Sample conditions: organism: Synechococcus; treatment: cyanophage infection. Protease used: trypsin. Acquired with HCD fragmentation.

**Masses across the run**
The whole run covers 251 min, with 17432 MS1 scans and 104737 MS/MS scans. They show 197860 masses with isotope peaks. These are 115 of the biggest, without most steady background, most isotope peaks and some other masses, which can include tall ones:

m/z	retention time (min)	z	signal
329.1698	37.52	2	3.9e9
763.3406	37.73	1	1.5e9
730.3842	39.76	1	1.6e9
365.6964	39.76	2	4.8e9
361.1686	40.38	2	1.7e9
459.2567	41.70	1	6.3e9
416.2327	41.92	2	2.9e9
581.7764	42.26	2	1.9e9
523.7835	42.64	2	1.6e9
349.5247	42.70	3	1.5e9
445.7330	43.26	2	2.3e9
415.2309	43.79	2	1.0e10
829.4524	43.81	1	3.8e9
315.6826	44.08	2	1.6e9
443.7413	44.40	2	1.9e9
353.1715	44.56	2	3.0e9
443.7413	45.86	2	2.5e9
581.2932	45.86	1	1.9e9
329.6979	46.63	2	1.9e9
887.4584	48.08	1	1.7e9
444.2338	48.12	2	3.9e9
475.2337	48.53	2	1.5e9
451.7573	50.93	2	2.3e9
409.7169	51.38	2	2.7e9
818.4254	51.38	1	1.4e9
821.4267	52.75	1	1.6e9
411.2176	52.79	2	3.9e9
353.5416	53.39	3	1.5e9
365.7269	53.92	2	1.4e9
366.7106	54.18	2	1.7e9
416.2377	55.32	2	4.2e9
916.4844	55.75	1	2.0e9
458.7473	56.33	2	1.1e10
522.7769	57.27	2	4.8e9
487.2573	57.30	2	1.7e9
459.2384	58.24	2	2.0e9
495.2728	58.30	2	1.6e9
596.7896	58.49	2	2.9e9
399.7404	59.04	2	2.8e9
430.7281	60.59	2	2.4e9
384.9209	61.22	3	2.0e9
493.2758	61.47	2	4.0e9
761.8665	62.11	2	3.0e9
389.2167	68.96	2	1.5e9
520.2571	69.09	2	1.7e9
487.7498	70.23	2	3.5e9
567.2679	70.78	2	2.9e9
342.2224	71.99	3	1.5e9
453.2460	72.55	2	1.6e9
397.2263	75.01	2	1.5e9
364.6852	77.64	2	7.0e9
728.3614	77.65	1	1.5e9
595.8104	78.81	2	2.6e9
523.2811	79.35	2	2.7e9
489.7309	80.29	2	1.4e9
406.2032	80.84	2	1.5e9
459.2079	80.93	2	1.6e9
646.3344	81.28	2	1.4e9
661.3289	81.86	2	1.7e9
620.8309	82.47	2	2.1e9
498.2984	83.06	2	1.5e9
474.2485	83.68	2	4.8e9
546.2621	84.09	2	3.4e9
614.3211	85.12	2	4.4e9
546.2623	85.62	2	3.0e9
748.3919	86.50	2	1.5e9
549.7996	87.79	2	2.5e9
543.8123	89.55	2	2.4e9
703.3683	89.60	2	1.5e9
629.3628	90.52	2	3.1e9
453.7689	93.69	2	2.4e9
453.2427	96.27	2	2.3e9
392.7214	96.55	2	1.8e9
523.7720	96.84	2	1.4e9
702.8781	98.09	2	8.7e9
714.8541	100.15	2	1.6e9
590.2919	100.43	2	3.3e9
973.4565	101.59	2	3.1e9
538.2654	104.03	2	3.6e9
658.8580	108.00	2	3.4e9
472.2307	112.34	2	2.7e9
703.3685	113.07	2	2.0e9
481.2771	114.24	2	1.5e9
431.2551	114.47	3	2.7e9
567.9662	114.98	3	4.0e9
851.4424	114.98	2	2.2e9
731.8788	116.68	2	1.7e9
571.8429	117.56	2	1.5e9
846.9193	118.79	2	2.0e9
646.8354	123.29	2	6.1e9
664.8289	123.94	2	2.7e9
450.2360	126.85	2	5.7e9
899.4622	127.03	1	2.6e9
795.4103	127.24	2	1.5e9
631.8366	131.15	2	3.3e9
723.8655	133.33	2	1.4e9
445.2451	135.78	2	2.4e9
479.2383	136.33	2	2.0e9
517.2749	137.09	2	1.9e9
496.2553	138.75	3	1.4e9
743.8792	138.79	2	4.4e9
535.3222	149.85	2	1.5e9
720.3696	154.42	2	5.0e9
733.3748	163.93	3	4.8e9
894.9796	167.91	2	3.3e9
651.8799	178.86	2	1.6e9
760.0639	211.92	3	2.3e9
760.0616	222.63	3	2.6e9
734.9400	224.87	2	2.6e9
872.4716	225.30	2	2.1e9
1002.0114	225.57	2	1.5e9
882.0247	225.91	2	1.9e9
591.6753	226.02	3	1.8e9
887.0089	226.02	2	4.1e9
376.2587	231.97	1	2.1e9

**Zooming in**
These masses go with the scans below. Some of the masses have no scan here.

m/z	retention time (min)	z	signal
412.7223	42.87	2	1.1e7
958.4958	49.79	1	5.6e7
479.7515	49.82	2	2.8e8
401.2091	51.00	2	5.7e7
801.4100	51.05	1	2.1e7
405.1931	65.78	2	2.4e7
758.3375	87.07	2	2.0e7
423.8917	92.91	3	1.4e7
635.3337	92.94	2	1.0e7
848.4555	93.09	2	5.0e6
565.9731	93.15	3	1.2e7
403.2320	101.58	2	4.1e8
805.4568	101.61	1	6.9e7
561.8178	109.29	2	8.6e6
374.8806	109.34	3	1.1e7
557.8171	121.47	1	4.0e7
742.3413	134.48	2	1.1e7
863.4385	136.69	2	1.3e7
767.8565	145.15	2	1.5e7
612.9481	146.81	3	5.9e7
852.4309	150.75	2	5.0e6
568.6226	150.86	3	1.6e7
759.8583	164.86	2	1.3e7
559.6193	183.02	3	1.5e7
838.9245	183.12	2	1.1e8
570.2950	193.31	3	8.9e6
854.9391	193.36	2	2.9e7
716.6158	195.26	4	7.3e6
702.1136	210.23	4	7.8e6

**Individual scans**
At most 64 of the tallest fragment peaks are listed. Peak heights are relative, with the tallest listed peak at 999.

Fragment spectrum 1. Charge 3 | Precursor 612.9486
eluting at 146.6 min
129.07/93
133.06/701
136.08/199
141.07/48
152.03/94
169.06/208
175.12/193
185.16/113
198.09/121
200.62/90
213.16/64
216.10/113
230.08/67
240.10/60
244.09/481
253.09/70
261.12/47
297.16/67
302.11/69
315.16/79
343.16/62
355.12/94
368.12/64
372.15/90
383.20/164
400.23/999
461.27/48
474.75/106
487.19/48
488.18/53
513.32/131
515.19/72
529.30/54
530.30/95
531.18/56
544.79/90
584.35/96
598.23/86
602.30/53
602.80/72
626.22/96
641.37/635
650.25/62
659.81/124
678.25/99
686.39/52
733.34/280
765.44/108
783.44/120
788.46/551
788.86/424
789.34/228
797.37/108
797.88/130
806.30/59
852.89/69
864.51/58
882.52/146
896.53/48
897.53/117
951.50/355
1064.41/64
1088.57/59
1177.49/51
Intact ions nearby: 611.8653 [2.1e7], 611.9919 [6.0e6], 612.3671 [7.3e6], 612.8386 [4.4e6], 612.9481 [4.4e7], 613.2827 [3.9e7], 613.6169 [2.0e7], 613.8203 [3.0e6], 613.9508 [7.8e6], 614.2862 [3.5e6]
Fragment ions: no assignments
Candidate: not identified

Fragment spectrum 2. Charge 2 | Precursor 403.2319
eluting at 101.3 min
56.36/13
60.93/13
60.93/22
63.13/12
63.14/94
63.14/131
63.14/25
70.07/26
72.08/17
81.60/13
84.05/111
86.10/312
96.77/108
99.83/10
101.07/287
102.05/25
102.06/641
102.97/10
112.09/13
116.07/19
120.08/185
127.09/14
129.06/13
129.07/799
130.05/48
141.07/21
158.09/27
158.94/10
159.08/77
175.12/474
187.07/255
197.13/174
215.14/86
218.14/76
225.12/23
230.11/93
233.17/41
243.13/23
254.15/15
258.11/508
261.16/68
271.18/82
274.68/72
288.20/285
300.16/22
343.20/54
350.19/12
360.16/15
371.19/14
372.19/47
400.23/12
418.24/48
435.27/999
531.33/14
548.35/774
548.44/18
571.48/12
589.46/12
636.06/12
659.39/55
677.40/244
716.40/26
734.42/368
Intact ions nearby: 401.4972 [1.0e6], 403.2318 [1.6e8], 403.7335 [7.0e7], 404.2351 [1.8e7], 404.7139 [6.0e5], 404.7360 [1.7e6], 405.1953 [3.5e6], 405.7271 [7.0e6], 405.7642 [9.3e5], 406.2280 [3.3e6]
Fragment ions: 175.12 [y1 +R], 288.20 [y2 +L], 435.27 [y3 +F], 548.35 [y4 +I], 274.68 [y4^2], 677.40 [y5 +E], 734.42 [y6 +G], 129.07 [b2 +AG], 258.11 [b3 +E], 371.19 [b4 +I], 158.09 [y1-NH3], 271.18 [y2-NH3], 418.24 [y3-NH3], 531.33 [y4-NH3], 659.39 [y5-H2O], 716.40 [y6-H2O], 101.07 [a2], 230.11 [a3], 343.20 [a4], 159.08 [int GE-CO], 187.07 [int GE], 215.14 [int EI-CO], 225.12 [int EI-H2O], 233.17 [int IF-CO], 243.13 [int EI], 261.16 [int IF], 300.16 [int GEI], 84.05 [Imm-E-H2O], 86.10 [Imm-L/I], 102.06 [Imm-E], 112.09 [Imm-R-NH3], 120.08 [Imm-F]
Candidate: AGEIFLR, probability 99%

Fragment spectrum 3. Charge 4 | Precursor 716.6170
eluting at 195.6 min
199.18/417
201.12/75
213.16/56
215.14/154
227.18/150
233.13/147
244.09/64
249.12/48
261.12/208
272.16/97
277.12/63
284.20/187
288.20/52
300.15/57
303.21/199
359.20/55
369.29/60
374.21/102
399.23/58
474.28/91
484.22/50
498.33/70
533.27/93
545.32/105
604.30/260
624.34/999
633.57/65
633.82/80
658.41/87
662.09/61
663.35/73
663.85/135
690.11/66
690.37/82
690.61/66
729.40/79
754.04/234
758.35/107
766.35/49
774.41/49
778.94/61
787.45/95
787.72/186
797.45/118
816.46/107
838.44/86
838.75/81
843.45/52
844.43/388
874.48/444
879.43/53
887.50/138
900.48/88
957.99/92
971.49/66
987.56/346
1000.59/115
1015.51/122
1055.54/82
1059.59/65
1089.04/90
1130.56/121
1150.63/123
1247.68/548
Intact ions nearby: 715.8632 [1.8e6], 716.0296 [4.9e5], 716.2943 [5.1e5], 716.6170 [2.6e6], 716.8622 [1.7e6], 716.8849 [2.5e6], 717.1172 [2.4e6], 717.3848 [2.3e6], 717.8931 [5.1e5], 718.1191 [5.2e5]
Fragment ions: no assignments
Candidate: not identified

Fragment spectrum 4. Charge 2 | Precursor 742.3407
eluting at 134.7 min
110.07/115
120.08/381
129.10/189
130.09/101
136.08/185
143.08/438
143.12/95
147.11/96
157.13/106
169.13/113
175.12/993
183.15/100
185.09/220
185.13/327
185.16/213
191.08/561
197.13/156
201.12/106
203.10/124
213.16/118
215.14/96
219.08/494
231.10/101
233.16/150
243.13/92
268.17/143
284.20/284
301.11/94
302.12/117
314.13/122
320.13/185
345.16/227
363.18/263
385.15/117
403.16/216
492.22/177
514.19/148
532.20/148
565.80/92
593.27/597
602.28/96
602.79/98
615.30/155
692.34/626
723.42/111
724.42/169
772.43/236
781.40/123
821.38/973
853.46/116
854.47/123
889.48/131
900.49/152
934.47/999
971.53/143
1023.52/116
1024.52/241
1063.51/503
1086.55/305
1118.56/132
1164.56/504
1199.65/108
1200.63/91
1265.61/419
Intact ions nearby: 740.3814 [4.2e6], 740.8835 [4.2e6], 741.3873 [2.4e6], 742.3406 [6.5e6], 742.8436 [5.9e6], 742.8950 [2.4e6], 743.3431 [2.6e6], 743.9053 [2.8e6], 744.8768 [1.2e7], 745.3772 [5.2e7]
Fragment ions: 175.12 [y1 +R], 363.18 [y3 +GM], 492.22 [y4 +E], 593.27 [y5 +T], 692.34 [y6 +V], 821.38 [y7 +E], 934.47 [y8 +L], 1063.51 [y9 +E], 1164.56 [y10 +T], 1265.61 [y11 +T], 219.08 [b2 +SM], 320.13 [b3 +T], 302.12 [b3-H2O], 403.16 [b4-H2O], 532.20 [b5-H2O], 191.08 [a2], 185.09 [int TT-H2O], 201.12 [int VT], 203.10 [int TT], 215.14 [int EL-CO], 231.10 [int TE], 243.13 [int EL]
Candidate: SMTTELEVTEGMR, probability 99%

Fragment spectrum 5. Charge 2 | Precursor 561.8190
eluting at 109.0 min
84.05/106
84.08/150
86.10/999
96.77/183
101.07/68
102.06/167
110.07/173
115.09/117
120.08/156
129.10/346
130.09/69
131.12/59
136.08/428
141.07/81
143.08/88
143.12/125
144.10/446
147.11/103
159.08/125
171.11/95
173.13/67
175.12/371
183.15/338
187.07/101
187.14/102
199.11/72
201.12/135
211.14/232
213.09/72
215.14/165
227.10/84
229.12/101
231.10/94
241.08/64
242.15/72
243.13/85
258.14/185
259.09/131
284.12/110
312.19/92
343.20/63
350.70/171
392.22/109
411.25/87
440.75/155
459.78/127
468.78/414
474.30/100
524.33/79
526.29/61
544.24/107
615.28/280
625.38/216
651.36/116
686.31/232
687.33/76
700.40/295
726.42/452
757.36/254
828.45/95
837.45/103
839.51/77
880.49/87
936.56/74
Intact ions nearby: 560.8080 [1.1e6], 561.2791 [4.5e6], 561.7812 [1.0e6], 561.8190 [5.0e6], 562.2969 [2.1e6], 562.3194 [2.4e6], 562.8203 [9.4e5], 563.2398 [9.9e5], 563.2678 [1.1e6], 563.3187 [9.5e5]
Fragment ions: 175.12 [y1 +R], 411.25 [y3 +VH], 524.33 [y4 +I], 625.38 [y5 +T], 726.42 [y6 +T], 839.51 [y7 +L], 936.56 [y8 +P], 468.78 [y8^2], 526.29 [y9^2 +D], 187.07 [b2 +AD], 284.12 [b3 +P], 459.78 [y8-H2O^2], 159.08 [a2], 312.19 [int PLT], 86.10 [Imm-L/I], 110.07 [Imm-H]
Candidate: ADPLTTIVHR, probability 99%

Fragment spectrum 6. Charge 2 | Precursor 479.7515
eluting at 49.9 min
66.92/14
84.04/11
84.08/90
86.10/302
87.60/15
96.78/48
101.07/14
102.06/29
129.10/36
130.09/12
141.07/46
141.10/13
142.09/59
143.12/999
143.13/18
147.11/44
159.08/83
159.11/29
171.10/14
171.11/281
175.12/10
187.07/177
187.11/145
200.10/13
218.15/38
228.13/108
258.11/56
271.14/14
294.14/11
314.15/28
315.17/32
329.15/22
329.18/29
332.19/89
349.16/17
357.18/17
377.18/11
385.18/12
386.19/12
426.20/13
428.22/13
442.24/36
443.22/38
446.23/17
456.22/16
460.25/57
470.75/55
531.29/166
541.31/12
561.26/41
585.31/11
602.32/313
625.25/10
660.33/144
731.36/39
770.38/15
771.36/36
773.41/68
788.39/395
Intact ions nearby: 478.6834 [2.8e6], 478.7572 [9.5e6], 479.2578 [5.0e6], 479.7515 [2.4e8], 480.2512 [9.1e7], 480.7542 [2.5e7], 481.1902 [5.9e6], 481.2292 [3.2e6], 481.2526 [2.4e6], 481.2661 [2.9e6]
Fragment ions: 147.11 [y1 +K], 218.15 [y2 +A], 332.19 [y3 +N], 460.25 [y4 +Q], 531.29 [y5 +A], 602.32 [y6 +A], 731.36 [y7 +E], 788.39 [y8 +G], 171.11 [b2 +GL], 228.13 [b3 +G], 357.18 [b4 +E], 428.22 [b5 +A], 129.10 [y1-H2O], 130.09 [y1-NH3], 315.17 [y3-NH3], 442.24 [y4-H2O], 443.22 [y4-NH3], 770.38 [y8-H2O], 771.36 [y8-NH3], 143.12 [a2], 329.18 [a4], 470.75 [prec-H2O^2], 159.08 [int GE-CO], 187.07 [int GE], 200.10 [int AQ], 258.11 [int GEA], 271.14 [int AAQ], 314.15 [int AQN], 329.15 [int GEAA], 385.18 [int AAQN], 84.04 [Imm-E-H2O], 84.08 [Imm-K-NH3], 86.10 [Imm-L/I], 101.07 [Imm-Q], 102.06 [Imm-E]
Candidate: GLGEAAQNAK, probability 99%

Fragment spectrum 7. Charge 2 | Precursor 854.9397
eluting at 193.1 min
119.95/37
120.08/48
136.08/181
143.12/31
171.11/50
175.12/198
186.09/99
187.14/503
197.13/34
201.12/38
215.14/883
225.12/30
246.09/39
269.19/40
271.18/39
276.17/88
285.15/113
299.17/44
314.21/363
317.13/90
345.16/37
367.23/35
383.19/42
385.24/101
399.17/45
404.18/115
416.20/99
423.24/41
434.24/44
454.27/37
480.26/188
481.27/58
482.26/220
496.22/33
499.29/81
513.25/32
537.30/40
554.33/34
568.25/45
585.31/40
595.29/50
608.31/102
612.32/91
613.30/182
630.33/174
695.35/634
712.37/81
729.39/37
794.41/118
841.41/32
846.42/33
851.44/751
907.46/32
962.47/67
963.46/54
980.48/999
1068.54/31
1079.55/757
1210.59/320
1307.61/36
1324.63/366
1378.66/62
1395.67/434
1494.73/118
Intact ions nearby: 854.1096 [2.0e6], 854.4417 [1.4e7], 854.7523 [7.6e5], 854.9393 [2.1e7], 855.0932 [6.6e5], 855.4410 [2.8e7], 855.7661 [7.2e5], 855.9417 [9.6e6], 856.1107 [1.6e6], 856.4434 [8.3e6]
Fragment ions: 695.35 [y6], 794.41 [y7 +V], 851.44 [y8 +G], 980.48 [y9 +E], 1079.55 [y10 +V], 1210.59 [y11 +M], 1324.63 [y12 +N], 1395.67 [y13 +A], 1494.73 [y14 +V], 215.14 [b2 +TL], 314.21 [b3 +V], 385.24 [b4 +A], 499.29 [b5 +N], 630.33 [b6 +M], 729.39 [b7 +V], 434.24 [y4-H2O], 962.47 [y9-H2O], 963.46 [y9-NH3], 1307.61 [y12-NH3], 1378.66 [y13-NH3], 197.13 [b2-H2O], 367.23 [b4-H2O], 481.27 [b5-H2O], 482.26 [b5-NH3], 612.32 [b6-H2O], 613.30 [b6-NH3], 712.37 [b7-NH3], 841.41 [b8-NH3], 187.14 [a2], 846.42 [prec-NH3^2], 143.12 [int VA-CO], 171.11 [int VA], 186.09 [int AN], 246.09 [int NM], 285.15 [int VAN], 317.13 [int ANM], 345.16 [int NMV], 416.20 [int VANM], 120.08 [Imm-F]
Candidate: TLVANMVEGVDQGFTK, probability 90%

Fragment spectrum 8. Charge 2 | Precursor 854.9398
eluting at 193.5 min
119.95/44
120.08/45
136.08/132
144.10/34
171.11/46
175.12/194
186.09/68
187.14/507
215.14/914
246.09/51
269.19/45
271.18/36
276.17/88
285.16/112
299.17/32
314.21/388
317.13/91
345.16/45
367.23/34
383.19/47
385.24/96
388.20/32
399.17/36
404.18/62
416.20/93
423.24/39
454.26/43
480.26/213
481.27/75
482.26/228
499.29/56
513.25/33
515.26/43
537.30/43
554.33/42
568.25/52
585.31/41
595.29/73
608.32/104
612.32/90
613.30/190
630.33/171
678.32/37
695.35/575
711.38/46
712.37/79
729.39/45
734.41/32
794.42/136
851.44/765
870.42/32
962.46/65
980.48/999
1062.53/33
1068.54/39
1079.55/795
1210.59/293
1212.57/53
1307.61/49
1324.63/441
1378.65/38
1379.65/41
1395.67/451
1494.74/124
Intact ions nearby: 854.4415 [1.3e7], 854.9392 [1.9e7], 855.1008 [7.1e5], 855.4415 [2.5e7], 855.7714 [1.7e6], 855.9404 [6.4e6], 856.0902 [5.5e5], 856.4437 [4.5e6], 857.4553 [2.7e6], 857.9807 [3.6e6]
The same precursor as scan 7 and at about the same time. Shared peaks include scan 7's y7, y8, y9, y10, y11, y12, y13 and y14.
Fragment ions: 695.35 [y6], 794.42 [y7 +V], 851.44 [y8 +G], 980.48 [y9 +E], 1079.55 [y10 +V], 1210.59 [y11 +M], 1324.63 [y12 +N], 1395.67 [y13 +A], 1494.74 [y14 +V], 215.14 [b2 +TL], 314.21 [b3 +V], 385.24 [b4 +A], 499.29 [b5 +N], 630.33 [b6 +M], 729.39 [b7 +V], 678.32 [y6-NH3], 962.46 [y9-H2O], 1062.53 [y10-NH3], 1307.61 [y12-NH3], 1378.65 [y13-NH3], 367.23 [b4-H2O], 481.27 [b5-H2O], 482.26 [b5-NH3], 612.32 [b6-H2O], 613.30 [b6-NH3], 711.38 [b7-H2O], 712.37 [b7-NH3], 187.14 [a2], 171.11 [int VA], 186.09 [int AN], 246.09 [int NM], 285.16 [int VAN], 317.13 [int ANM], 345.16 [int NMV], 416.20 [int VANM], 120.08 [Imm-F], 1379.65 [y13-NH3+i]
Candidate: TLVANMVEGVDQGFTK, probability 90%

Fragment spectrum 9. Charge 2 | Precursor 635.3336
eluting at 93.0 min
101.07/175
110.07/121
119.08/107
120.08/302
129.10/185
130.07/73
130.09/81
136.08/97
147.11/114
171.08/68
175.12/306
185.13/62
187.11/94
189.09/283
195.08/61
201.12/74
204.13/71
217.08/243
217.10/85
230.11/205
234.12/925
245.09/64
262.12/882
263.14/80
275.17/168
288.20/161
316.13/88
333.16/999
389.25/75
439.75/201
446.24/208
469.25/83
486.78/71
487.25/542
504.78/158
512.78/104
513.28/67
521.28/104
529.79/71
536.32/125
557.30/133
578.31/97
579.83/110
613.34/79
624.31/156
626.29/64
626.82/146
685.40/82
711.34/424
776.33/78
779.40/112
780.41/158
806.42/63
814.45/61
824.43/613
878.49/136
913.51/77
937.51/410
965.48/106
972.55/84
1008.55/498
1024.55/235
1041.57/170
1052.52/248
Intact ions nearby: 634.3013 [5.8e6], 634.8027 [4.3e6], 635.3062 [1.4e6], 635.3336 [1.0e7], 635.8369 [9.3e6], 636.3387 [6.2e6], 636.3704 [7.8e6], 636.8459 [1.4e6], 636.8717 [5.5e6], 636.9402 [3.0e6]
Fragment ions: 147.11 [y1 +K], 204.13 [y2 +G], 275.17 [y3 +A], 487.25 [y5 +PD], 624.31 [y6 +H], 711.34 [y7 +S], 824.43 [y8 +I], 937.51 [y9 +I], 1008.55 [y10 +A], 504.78 [y10^2], 578.31 [y11^2 +F], 262.12 [b2 +NF], 333.16 [b3 +A], 446.24 [b4 +I], 129.10 [y1-H2O], 130.09 [y1-NH3], 187.11 [y2-NH3], 806.42 [y8-H2O], 245.09 [b2-NH3], 316.13 [b3-NH3], 234.12 [a2], 626.82 [prec-NH3^2], 185.13 [int AI], 201.12 [int IS], 110.07 [Imm-H], 120.08 [Imm-F]
Candidate: NFAIISHPDAGK, probability 99%

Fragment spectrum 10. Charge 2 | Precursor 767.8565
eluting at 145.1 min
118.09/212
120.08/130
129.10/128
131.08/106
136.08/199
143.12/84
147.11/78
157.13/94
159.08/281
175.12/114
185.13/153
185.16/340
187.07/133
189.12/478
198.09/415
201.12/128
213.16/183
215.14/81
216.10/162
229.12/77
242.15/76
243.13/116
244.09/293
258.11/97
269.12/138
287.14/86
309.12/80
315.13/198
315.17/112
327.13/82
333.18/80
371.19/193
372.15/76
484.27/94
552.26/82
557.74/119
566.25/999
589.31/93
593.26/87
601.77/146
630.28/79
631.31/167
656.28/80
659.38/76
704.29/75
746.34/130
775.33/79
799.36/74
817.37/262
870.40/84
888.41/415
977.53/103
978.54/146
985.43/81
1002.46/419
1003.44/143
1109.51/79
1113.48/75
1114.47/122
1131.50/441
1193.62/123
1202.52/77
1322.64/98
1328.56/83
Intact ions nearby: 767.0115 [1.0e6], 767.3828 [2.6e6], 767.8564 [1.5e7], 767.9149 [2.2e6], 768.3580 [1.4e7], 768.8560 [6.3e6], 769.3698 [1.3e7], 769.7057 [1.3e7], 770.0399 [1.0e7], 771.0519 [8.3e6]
Fragment ions: 118.09 [y1 +V], 189.12 [y2 +A], 333.18 [y4 +GS], 185.13 [b2 +LA], 242.15 [b3 +G], 371.19 [b4 +E], 484.27 [b5 +L], 631.31 [b6 +M(+15.99)], 746.34 [b7 +D], 817.37 [b8 +A], 888.41 [b9 +A], 1002.46 [b10 +N], 1131.50 [b11 +E], 1202.52 [b12 +A], 315.17 [y4-H2O], 799.36 [b8-H2O], 870.40 [b9-H2O], 985.43 [b10-NH3], 1113.48 [b11-H2O], 1114.47 [b11-NH3], 157.13 [a2], 198.09 [int AGS-H2O], 216.10 [int AGS], 258.11 [int AGE], 287.14 [int AGSA], 315.13 [int ANE], 372.15 [int DAAN], 1003.44 [b10+i]
Candidate: LAGELM(+15.99)DAANEAGSAV, probability 99%

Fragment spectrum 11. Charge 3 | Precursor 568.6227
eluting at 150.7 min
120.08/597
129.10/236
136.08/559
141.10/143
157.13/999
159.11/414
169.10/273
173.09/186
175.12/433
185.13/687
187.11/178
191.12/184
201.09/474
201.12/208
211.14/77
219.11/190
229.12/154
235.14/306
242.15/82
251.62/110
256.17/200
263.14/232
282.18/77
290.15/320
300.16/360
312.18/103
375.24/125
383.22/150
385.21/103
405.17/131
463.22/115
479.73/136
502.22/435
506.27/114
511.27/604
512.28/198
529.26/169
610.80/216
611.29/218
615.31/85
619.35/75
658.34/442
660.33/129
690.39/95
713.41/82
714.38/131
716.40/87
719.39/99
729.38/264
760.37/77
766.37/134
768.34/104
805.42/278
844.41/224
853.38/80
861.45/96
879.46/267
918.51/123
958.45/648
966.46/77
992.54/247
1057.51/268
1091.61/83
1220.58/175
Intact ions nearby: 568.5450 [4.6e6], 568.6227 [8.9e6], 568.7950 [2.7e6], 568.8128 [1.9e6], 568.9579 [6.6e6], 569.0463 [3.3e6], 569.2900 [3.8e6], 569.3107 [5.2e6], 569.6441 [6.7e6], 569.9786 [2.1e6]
Fragment ions: 175.12 [y1 +R], 312.18 [y2 +H], 383.22 [y3 +A], 511.27 [y5 +GA], 658.34 [y6 +F], 729.38 [y7 +A], 844.41 [y8 +D], 958.45 [y9 +N], 479.73 [y9^2], 1057.51 [y10 +V], 529.26 [y10^2], 1220.58 [y11 +Y], 610.80 [y11^2], 660.33 [y12^2 +V], 760.37 [y14^2 +AE], 185.13 [b2 +AL], 256.17 [b3 +A], 385.21 [b4 +E], 157.13 [a2], 173.09 [int AE-CO], 191.12 [int AF-CO], 201.09 [int AE], 201.12 [int EV-CO], 219.11 [int AF], 229.12 [int EV], 235.14 [int VY-CO], 263.14 [int VY], 300.16 [int AEV], 463.22 [int AEVY], 120.08 [Imm-F], 136.08 [Imm-Y], 512.28 [y5+i], 611.29 [y11^2+i]
Candidate: ALAEVYVNDAFGAAHR, probability 99%

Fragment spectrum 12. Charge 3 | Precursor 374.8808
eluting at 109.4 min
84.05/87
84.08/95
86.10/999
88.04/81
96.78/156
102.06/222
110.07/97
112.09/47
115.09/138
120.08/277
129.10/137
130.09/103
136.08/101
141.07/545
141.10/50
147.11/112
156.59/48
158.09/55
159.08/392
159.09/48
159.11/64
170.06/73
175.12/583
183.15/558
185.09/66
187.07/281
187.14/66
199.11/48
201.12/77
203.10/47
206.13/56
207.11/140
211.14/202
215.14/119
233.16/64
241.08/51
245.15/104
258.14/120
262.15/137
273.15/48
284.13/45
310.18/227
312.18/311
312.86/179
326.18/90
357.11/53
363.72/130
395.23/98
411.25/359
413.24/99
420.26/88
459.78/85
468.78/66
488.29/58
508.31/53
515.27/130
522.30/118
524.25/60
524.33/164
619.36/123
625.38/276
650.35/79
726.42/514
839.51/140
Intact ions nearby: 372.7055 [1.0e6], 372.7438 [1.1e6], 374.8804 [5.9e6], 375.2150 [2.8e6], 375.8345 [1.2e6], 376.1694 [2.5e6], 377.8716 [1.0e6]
The same neutral mass as scan 5, in a different charge state and at about the same time. The peaks in common include that scan's b3, y1, y3, y4, y5, y6, y7 and y8^2.
Fragment ions: 175.12 [y1 +R], 312.18 [y2 +H], 156.59 [y2^2], 411.25 [y3 +V], 206.13 [y3^2], 524.33 [y4 +I], 625.38 [y5 +T], 726.42 [y6 +T], 363.72 [y6^2], 839.51 [y7 +L], 420.26 [y7^2], 468.78 [y8^2 +P], 312.86 [y8^3], 187.07 [b2 +AD], 284.13 [b3 +P], 158.09 [y1-NH3], 459.78 [y8-H2O^2], 159.08 [a2], 183.15 [int PL-CO], 185.09 [int TT-H2O], 187.14 [int LT-CO], 203.10 [int TT], 211.14 [int PL], 215.14 [int LT], 413.24 [int PLTT], 86.10 [Imm-L/I], 88.04 [Imm-D], 110.07 [Imm-H], 112.09 [Imm-R-NH3]
Candidate: ADPLTTIVHR, probability 99%

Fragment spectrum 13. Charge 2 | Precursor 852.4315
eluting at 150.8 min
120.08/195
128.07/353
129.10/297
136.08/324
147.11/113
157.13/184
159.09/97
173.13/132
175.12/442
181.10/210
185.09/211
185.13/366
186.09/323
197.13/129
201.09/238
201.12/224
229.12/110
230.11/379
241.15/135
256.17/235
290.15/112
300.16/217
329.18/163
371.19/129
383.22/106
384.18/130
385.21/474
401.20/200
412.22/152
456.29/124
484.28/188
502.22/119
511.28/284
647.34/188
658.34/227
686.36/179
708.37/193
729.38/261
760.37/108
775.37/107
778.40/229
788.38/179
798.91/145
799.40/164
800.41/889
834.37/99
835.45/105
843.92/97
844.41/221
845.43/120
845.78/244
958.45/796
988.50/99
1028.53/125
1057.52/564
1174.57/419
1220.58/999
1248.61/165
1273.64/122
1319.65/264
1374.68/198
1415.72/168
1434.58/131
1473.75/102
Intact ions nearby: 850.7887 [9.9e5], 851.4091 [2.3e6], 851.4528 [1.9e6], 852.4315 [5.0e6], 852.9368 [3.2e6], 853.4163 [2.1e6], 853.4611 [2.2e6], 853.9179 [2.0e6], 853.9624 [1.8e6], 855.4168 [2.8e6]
The same neutral mass as scan 11, in a different charge state and at about the same time. The peaks in common include scan 11's y5, y6, y7, y8, y9, y10, y11 and y14^2.
Fragment ions: 175.12 [y1 +R], 511.28 [y5], 658.34 [y6 +F], 729.38 [y7 +A], 844.41 [y8 +D], 958.45 [y9 +N], 1057.52 [y10 +V], 1220.58 [y11 +Y], 1319.65 [y12 +V], 760.37 [y14^2 +AE], 185.13 [b2 +AL], 256.17 [b3 +A], 385.21 [b4 +E], 484.28 [b5 +V], 647.34 [b6 +Y], 1374.68 [b14-H2O], 157.13 [a2], 456.29 [a5], 843.92 [prec-NH3^2], 201.09 [int AE], 201.12 [int EV-CO], 229.12 [int EV], 300.16 [int AEV], 120.08 [Imm-F], 136.08 [Imm-Y]
Candidate: ALAEVYVNDAFGAAHR, probability 99%

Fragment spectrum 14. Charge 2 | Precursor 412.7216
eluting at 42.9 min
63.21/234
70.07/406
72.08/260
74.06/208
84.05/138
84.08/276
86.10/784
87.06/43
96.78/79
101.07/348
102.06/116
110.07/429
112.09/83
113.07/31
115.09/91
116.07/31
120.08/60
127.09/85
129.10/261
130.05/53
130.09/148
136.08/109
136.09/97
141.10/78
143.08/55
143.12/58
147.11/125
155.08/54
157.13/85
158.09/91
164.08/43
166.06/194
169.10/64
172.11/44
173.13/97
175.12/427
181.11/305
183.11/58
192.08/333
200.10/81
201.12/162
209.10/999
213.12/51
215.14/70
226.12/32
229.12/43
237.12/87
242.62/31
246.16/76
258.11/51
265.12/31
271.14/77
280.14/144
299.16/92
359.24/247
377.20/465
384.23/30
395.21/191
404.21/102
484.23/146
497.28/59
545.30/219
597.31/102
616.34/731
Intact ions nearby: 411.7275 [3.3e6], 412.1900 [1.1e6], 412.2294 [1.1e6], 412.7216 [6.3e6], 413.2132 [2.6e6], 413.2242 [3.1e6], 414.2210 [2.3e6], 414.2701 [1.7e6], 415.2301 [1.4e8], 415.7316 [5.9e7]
Fragment ions: 175.12 [y1 +R], 246.16 [y2 +A], 359.24 [y3 +I], 545.30 [y5 +AD], 616.34 [y6 +A], 377.20 [y7^2 +H], 209.10 [b2 +AH], 280.14 [b3 +A], 158.09 [y1-NH3], 181.11 [a2], 404.21 [prec-NH3^2], 115.09 [int AA-CO], 143.08 [int AA], 201.12 [int DI-CO], 229.12 [int DI], 258.11 [int AAD], 86.10 [Imm-L/I], 110.07 [Imm-H], 112.09 [Imm-R-NH3]
Candidate: AHAADIAR, probability 99%

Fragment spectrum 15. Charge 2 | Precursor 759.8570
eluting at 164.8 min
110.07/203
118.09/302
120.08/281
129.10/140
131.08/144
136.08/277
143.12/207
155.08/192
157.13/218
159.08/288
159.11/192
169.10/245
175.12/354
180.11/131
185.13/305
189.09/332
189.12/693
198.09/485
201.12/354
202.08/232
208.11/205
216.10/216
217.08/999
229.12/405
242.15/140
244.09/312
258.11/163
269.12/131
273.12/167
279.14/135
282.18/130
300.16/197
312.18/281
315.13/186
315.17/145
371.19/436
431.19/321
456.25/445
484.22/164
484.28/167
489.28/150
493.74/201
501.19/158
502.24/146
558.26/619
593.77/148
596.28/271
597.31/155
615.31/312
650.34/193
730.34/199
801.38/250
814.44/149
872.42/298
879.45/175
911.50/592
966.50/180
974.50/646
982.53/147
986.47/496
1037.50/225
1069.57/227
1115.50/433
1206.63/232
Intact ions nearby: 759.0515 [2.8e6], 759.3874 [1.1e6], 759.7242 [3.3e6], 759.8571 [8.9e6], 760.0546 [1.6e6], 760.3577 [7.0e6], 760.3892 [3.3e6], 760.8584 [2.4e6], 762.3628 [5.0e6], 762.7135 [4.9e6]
Compared with scan 10, the neutral mass is about 16.00 Da lighter. Shared peaks include scan 10's b2, b3, b4, b5, y1 and y2. Shifted by that mass: that scan's b6 to 615.31, b7 to 730.34, b8 to 801.38, b9 to 872.42, b10 to 986.47.
Fragment ions: 118.09 [y1 +V], 189.12 [y2 +A], 185.13 [b2 +LA], 242.15 [b3 +G], 371.19 [b4 +E], 484.28 [b5 +L], 615.31 [b6 +M], 730.34 [b7 +D], 801.38 [b8 +A], 872.42 [b9 +A], 986.47 [b10 +N], 1115.50 [b11 +E], 315.17 [y4-H2O], 597.31 [b6-H2O], 157.13 [a2], 198.09 [int AGS-H2O], 216.10 [int AGS], 258.11 [int AGE], 300.16 [int GEL], 315.13 [int ANE], 431.19 [int GELM]
Candidate: LAGELMDAANEAGSAV, probability 99%

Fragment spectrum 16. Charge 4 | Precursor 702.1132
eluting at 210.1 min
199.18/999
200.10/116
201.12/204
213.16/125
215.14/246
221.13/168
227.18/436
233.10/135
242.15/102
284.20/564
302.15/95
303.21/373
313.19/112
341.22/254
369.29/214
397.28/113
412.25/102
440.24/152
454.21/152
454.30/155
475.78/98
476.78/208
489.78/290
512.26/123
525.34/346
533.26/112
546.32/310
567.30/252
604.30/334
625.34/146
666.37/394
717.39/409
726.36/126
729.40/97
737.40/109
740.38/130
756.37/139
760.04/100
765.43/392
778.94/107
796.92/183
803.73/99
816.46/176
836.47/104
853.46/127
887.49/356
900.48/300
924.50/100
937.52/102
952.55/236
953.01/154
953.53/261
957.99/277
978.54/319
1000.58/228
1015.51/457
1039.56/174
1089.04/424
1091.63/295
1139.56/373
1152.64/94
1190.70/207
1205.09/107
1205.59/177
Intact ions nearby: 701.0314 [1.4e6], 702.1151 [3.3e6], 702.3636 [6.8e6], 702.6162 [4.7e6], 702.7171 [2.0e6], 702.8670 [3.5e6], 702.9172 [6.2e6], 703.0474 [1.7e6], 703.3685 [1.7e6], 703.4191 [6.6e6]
Fragment ions: 303.21 [y2 +KR], 533.26 [y4 +DD], 604.30 [y5 +A], 717.39 [y6 +L], 816.46 [y7 +V], 887.49 [y8 +A], 1000.58 [y9 +I], 729.40 [y13^2], 778.94 [y14^2 +V], 900.48 [y17^2 +GGE], 957.99 [y18^2 +D], 1015.51 [y19^2 +D], 1089.04 [y20^2 +F], 726.36 [y20^3], 1139.56 [y21^2 +T], 760.04 [y21^3], 1205.09 [y22^2 +M], 803.73 [y22^3], 227.18 [b2 +II], 284.20 [b3 +G], 397.28 [b4 +I], 199.18 [a2], 369.29 [a4], 213.16 [int VI], 233.10 [int MT], 302.15 [int GIM], 1205.59 [y22^2+i]
Candidate: IIGIMTFDDGGEVDDKVIAVLADDKR, probability 65%; IIGIMTFDDGGEVDDKVIAVIADDKR, probability 35%

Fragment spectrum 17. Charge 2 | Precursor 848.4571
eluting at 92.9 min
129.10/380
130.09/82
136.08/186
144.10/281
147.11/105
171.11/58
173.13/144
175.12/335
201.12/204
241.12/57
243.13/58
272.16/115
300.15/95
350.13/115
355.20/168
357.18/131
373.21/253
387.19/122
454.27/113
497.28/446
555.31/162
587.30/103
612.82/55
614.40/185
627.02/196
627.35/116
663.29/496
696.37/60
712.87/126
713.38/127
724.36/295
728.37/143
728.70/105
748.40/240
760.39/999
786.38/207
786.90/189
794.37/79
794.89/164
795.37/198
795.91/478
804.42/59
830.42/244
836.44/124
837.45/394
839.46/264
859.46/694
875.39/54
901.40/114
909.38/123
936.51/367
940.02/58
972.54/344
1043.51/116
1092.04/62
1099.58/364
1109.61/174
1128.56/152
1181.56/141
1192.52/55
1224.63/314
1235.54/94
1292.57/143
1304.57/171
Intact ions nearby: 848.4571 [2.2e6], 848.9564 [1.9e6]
Fragment ions: 175.12 [y1 +R], 760.39 [y7], 859.46 [y8 +V], 972.54 [y9 +I], 1109.61 [y10 +H], 555.31 [y10^2], 1224.63 [y11 +D], 612.82 [y11^2], 712.87 [y13^2 +TV], 748.40 [y14^2 +A], 201.12 [b2 +TV], 272.16 [b3 +A], 373.21 [b4 +T], 587.30 [b6 +VD], 724.36 [b7 +H], 837.45 [b8 +I], 936.51 [b9 +V], 355.20 [b4-H2O], 454.27 [b5-H2O], 173.13 [a2], 696.37 [a7], 839.46 [prec-H2O^2], 171.11 [int VA], 300.15 [int PTT], 387.19 [int ATVD], 713.38 [y13^2+i]
Candidate: TVATVDHIVPTTSQAR, probability 99%

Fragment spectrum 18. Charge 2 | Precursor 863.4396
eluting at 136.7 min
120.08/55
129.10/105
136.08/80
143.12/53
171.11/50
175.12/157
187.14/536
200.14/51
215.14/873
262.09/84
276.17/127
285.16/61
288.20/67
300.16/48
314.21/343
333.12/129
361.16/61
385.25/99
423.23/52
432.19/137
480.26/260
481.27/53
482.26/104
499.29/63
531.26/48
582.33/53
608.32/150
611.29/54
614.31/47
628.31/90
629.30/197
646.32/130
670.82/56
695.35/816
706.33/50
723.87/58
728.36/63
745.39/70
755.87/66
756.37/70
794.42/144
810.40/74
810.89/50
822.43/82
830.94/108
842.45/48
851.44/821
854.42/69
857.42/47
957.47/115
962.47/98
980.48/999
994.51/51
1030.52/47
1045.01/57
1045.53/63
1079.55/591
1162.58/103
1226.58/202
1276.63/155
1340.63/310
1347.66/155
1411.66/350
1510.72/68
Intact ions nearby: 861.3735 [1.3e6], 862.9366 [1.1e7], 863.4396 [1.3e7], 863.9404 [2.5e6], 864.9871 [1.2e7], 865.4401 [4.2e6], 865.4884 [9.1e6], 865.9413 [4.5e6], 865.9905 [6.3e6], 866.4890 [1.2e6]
Fragment ions: 695.35 [y6], 794.42 [y7 +V], 851.44 [y8 +G], 980.48 [y9 +E], 1079.55 [y10 +V], 1226.58 [y11 +M(+15.99)], 1340.63 [y12 +N], 670.82 [y12^2], 1411.66 [y13 +A], 706.33 [y13^2], 1510.72 [y14 +V], 755.87 [y14^2], 215.14 [b2 +TL], 314.21 [b3 +V], 385.25 [b4 +A], 499.29 [b5 +N], 646.32 [b6 +M(+15.99)], 745.39 [b7 +V], 1030.52 [b10 +EGV], 129.10 [y1-H2O], 962.47 [y9-H2O], 531.26 [y10-H2O^2], 1162.58 [y11-CH4SO], 1276.63 [y12-CH4SO], 1347.66 [y13-CH4SO], 723.87 [y14-CH4SO^2], 481.27 [b5-H2O], 482.26 [b5-NH3], 582.33 [b6-CH4SO], 628.31 [b6-H2O], 629.30 [b6-NH3], 728.36 [b7-NH3], 857.42 [b8-NH3], 187.14 [a2], 830.94 [prec-CH4SO^2], 854.42 [prec-NH3^2], 143.12 [int VA-CO], 171.11 [int VA], 262.09 [int NM(+15.99)], 285.16 [int VAN], 333.12 [int ANM(+15.99)], 361.16 [int NM(+15.99)V], 432.19 [int VANM(+15.99)], 120.08 [Imm-F], 756.37 [y14^2+i]
Candidate: TLVANM(+15.99)VEGVDQGFTK via the M+1 peak, probability 90%

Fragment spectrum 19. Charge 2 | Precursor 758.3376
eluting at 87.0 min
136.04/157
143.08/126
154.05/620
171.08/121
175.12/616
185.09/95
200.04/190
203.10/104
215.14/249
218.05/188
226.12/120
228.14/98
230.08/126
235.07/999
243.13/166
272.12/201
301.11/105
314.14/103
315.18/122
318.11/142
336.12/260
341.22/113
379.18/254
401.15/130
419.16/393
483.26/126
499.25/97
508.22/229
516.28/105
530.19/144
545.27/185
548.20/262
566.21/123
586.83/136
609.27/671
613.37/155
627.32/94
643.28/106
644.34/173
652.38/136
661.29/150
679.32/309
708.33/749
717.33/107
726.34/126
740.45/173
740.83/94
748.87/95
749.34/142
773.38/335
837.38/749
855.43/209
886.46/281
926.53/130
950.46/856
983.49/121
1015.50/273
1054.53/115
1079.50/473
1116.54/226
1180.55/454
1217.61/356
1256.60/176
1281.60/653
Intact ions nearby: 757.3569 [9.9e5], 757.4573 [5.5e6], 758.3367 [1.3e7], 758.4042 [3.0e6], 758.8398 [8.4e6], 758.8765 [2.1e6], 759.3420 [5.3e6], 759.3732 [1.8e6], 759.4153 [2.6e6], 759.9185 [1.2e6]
Fragment ions: 175.12 [y1 +R], 379.18 [y3 +GM(+15.99)], 508.22 [y4 +E], 609.27 [y5 +T], 708.33 [y6 +V], 837.38 [y7 +E], 950.46 [y8 +L], 1079.50 [y9 +E], 1180.55 [y10 +T], 1281.60 [y11 +T], 235.07 [b2 +SM(+15.99)], 336.12 [b3 +T], 566.21 [b5 +TE], 315.18 [y3-CH4SO], 545.27 [y5-CH4SO], 644.34 [y6-CH4SO], 773.38 [y7-CH4SO], 886.46 [y8-CH4SO], 1015.50 [y9-CH4SO], 1116.54 [y10-CH4SO], 1217.61 [y11-CH4SO], 171.08 [b2-CH4SO], 272.12 [b3-CH4SO], 318.11 [b3-H2O], 419.16 [b4-H2O], 548.20 [b5-H2O], 661.29 [b6-H2O], 726.34 [prec-CH4SO^2], 749.34 [prec-H2O^2], 185.09 [int TT-H2O], 203.10 [int TT], 215.14 [int EL-CO], 243.13 [int EL]
Candidate: SM(+15.99)TTELEVTEGM(+15.99)R, probability 99%

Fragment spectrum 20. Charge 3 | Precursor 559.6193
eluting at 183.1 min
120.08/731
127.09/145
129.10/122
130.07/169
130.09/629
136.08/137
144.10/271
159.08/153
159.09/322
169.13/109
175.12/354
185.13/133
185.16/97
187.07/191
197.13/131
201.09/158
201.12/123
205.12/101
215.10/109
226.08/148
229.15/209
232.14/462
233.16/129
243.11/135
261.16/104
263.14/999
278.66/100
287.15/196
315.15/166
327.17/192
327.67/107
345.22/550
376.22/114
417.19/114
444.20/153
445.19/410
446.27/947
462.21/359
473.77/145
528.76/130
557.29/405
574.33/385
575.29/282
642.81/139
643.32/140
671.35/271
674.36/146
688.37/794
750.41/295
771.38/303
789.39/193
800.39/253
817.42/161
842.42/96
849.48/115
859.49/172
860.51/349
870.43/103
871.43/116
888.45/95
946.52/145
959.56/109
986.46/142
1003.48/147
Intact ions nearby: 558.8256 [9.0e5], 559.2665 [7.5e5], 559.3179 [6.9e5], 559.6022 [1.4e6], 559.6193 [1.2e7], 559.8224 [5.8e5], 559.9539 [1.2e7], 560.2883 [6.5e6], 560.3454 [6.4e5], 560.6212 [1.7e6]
Fragment ions: 175.12 [y1 +R], 232.14 [y2 +G], 345.22 [y3 +L], 446.27 [y4 +T], 574.33 [y5 +Q], 688.37 [y6 +N], 817.42 [y7 +E], 888.45 [y8 +A], 1003.48 [y9 +D], 315.15 [b2 +QW], 462.21 [b3 +F], 575.29 [b4 +L], 674.36 [b5 +V], 789.39 [b6 +D], 278.66 [y5-H2O^2], 671.35 [y6-NH3], 800.39 [y7-NH3], 871.43 [y8-NH3], 986.46 [y9-NH3], 444.20 [b3-H2O], 445.19 [b3-NH3], 557.29 [b4-H2O], 771.38 [b6-H2O], 842.42 [b7-H2O], 287.15 [a2], 159.08 [int DA-CO], 187.07 [int DA], 201.09 [int AE], 215.10 [int VD], 233.16 [int FL-CO], 243.11 [int NQ], 261.16 [int FL], 120.08 [Imm-F], 159.09 [Imm-W]
Candidate: QWFLVDAENQTLGR, probability 99%

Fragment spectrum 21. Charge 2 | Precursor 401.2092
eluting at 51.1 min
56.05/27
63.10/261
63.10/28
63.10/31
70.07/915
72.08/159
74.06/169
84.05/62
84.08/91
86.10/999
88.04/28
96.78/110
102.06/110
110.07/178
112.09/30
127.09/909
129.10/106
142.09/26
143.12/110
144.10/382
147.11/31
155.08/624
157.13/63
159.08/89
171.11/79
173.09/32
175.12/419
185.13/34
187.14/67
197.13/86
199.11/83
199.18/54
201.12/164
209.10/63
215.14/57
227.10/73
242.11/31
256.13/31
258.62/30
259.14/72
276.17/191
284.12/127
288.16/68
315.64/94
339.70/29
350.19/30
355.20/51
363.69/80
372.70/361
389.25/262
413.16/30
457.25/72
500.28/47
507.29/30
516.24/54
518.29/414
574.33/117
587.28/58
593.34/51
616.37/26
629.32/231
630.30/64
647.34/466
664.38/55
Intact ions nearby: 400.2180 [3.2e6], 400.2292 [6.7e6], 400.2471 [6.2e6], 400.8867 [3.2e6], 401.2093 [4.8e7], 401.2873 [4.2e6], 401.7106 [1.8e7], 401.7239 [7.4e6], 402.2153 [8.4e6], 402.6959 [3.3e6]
Fragment ions: 175.12 [y1 +R], 276.17 [y2 +T], 389.25 [y3 +I], 518.29 [y4 +E], 647.34 [y5 +E], 372.70 [y6^2 +P], 155.08 [b2 +GP], 284.12 [b3 +E], 413.16 [b4 +E], 259.14 [y2-NH3], 500.28 [y4-H2O], 629.32 [y5-H2O], 363.69 [y6-H2O^2], 127.09 [a2], 256.13 [a3], 187.14 [int IT-CO], 197.13 [int IT-H2O], 199.11 [int PE-CO], 215.14 [int IT], 227.10 [int PE], 70.07 [Imm-P], 74.06 [Imm-T], 84.05 [Imm-E-H2O], 86.10 [Imm-L/I], 102.06 [Imm-E], 112.09 [Imm-R-NH3]
Candidate: GPEEITR, probability 99%

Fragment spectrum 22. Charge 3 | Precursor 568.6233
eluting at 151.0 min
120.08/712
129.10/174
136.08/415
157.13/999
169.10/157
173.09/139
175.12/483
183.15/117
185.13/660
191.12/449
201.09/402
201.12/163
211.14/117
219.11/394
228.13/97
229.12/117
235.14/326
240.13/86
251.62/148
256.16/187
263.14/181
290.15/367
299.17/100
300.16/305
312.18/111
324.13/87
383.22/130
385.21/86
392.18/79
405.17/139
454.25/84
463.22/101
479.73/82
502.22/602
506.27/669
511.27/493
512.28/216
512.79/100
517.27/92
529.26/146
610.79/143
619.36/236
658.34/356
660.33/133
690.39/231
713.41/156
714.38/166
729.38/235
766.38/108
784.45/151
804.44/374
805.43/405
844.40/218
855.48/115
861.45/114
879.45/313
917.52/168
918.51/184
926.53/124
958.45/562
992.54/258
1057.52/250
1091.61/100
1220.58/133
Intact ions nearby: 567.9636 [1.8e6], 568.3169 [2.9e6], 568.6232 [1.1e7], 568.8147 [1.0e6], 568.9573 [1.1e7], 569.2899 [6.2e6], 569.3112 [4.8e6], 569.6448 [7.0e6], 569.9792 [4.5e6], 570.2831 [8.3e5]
The same neutral mass as scan 13, in a different charge state and at about the same time. Shared peaks include that scan's y1, y5, y6, y7, y8, y9, y10 and y11.
Fragment ions: 175.12 [y1 +R], 312.18 [y2 +H], 383.22 [y3 +A], 454.25 [y4 +A], 511.27 [y5 +G], 658.34 [y6 +F], 729.38 [y7 +A], 844.40 [y8 +D], 958.45 [y9 +N], 479.73 [y9^2], 1057.52 [y10 +V], 529.26 [y10^2], 1220.58 [y11 +Y], 610.79 [y11^2], 660.33 [y12^2 +V], 185.13 [b2 +AL], 256.16 [b3 +A], 385.21 [b4 +E], 219.11 [y4-NH3^2], 157.13 [a2], 173.09 [int AE-CO], 201.09 [int AE], 201.12 [int EV-CO], 229.12 [int EV], 235.14 [int VY-CO], 263.14 [int VY], 300.16 [int AEV], 392.18 [int EVY], 463.22 [int AEVY], 120.08 [Imm-F], 136.08 [Imm-Y], 512.28 [y5+i]
Candidate: ALAEVYVNDAFGAAHR, probability 99%

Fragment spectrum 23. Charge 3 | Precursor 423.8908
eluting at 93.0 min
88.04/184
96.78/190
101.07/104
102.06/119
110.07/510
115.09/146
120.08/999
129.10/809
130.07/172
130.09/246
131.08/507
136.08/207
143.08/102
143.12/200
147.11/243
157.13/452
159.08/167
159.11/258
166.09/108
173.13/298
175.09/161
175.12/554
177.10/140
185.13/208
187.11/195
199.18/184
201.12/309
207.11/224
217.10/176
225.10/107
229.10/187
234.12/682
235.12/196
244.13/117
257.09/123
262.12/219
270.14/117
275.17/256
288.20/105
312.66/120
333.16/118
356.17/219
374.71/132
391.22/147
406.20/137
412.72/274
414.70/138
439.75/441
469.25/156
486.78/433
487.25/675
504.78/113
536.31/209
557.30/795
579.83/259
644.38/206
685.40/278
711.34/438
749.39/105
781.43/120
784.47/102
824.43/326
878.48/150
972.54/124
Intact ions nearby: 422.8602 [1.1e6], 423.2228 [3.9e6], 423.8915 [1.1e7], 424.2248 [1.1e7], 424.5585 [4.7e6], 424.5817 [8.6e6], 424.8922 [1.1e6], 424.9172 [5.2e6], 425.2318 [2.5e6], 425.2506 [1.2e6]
Same neutral mass as scan 9, at another charge and at about the same time. The peaks in common include scan 9's b2, b3, y1, y3, y5, y7, y8 and y10^2.
Fragment ions: 147.11 [y1 +K], 275.17 [y3 +AG], 487.25 [y5 +PD], 244.13 [y5^2], 312.66 [y6^2 +H], 711.34 [y7 +S], 356.17 [y7^2], 824.43 [y8 +I], 412.72 [y8^2], 469.25 [y9^2 +I], 504.78 [y10^2 +A], 262.12 [b2 +NF], 333.16 [b3 +A], 129.10 [y1-H2O], 130.09 [y1-NH3], 187.11 [y2-NH3], 235.12 [y5-H2O^2], 234.12 [a2], 88.04 [Imm-D], 110.07 [Imm-H], 120.08 [Imm-F]
Candidate: NFAIISHPDAGK, probability 99%

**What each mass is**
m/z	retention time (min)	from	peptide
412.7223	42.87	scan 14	AHAADIAR
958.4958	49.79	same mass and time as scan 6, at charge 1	GLGEAAQNAK
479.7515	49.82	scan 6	GLGEAAQNAK
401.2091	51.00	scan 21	GPEEITR
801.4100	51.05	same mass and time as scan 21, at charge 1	GPEEITR
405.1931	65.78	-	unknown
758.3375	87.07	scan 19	SM(+15.99)TTELEVTEGM(+15.99)R
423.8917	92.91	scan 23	NFAIISHPDAGK
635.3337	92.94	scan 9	NFAIISHPDAGK
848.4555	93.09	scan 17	TVATVDHIVPTTSQAR
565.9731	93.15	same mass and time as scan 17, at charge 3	TVATVDHIVPTTSQAR
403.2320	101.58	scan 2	AGEIFLR
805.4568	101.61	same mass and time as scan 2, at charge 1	AGEIFLR
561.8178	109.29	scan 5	ADPLTTIVHR
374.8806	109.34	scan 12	ADPLTTIVHR
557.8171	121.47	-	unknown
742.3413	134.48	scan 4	SMTTELEVTEGMR
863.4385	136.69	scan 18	TLVANM(+15.99)VEGVDQGFTK via the M+1 peak
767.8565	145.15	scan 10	LAGELM(+15.99)DAANEAGSAV
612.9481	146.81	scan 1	unknown
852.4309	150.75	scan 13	ALAEVYVNDAFGAAHR
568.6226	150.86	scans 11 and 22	ALAEVYVNDAFGAAHR
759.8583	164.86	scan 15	LAGELMDAANEAGSAV
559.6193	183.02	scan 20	QWFLVDAENQTLGR
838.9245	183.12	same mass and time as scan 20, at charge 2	QWFLVDAENQTLGR
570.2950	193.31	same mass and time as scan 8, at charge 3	TLVANMVEGVDQGFTK
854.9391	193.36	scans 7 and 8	TLVANMVEGVDQGFTK
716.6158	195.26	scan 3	unknown
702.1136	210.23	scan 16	IIGIMTFDDGGEVDDKVIAVLADDKR (I or L uncertain)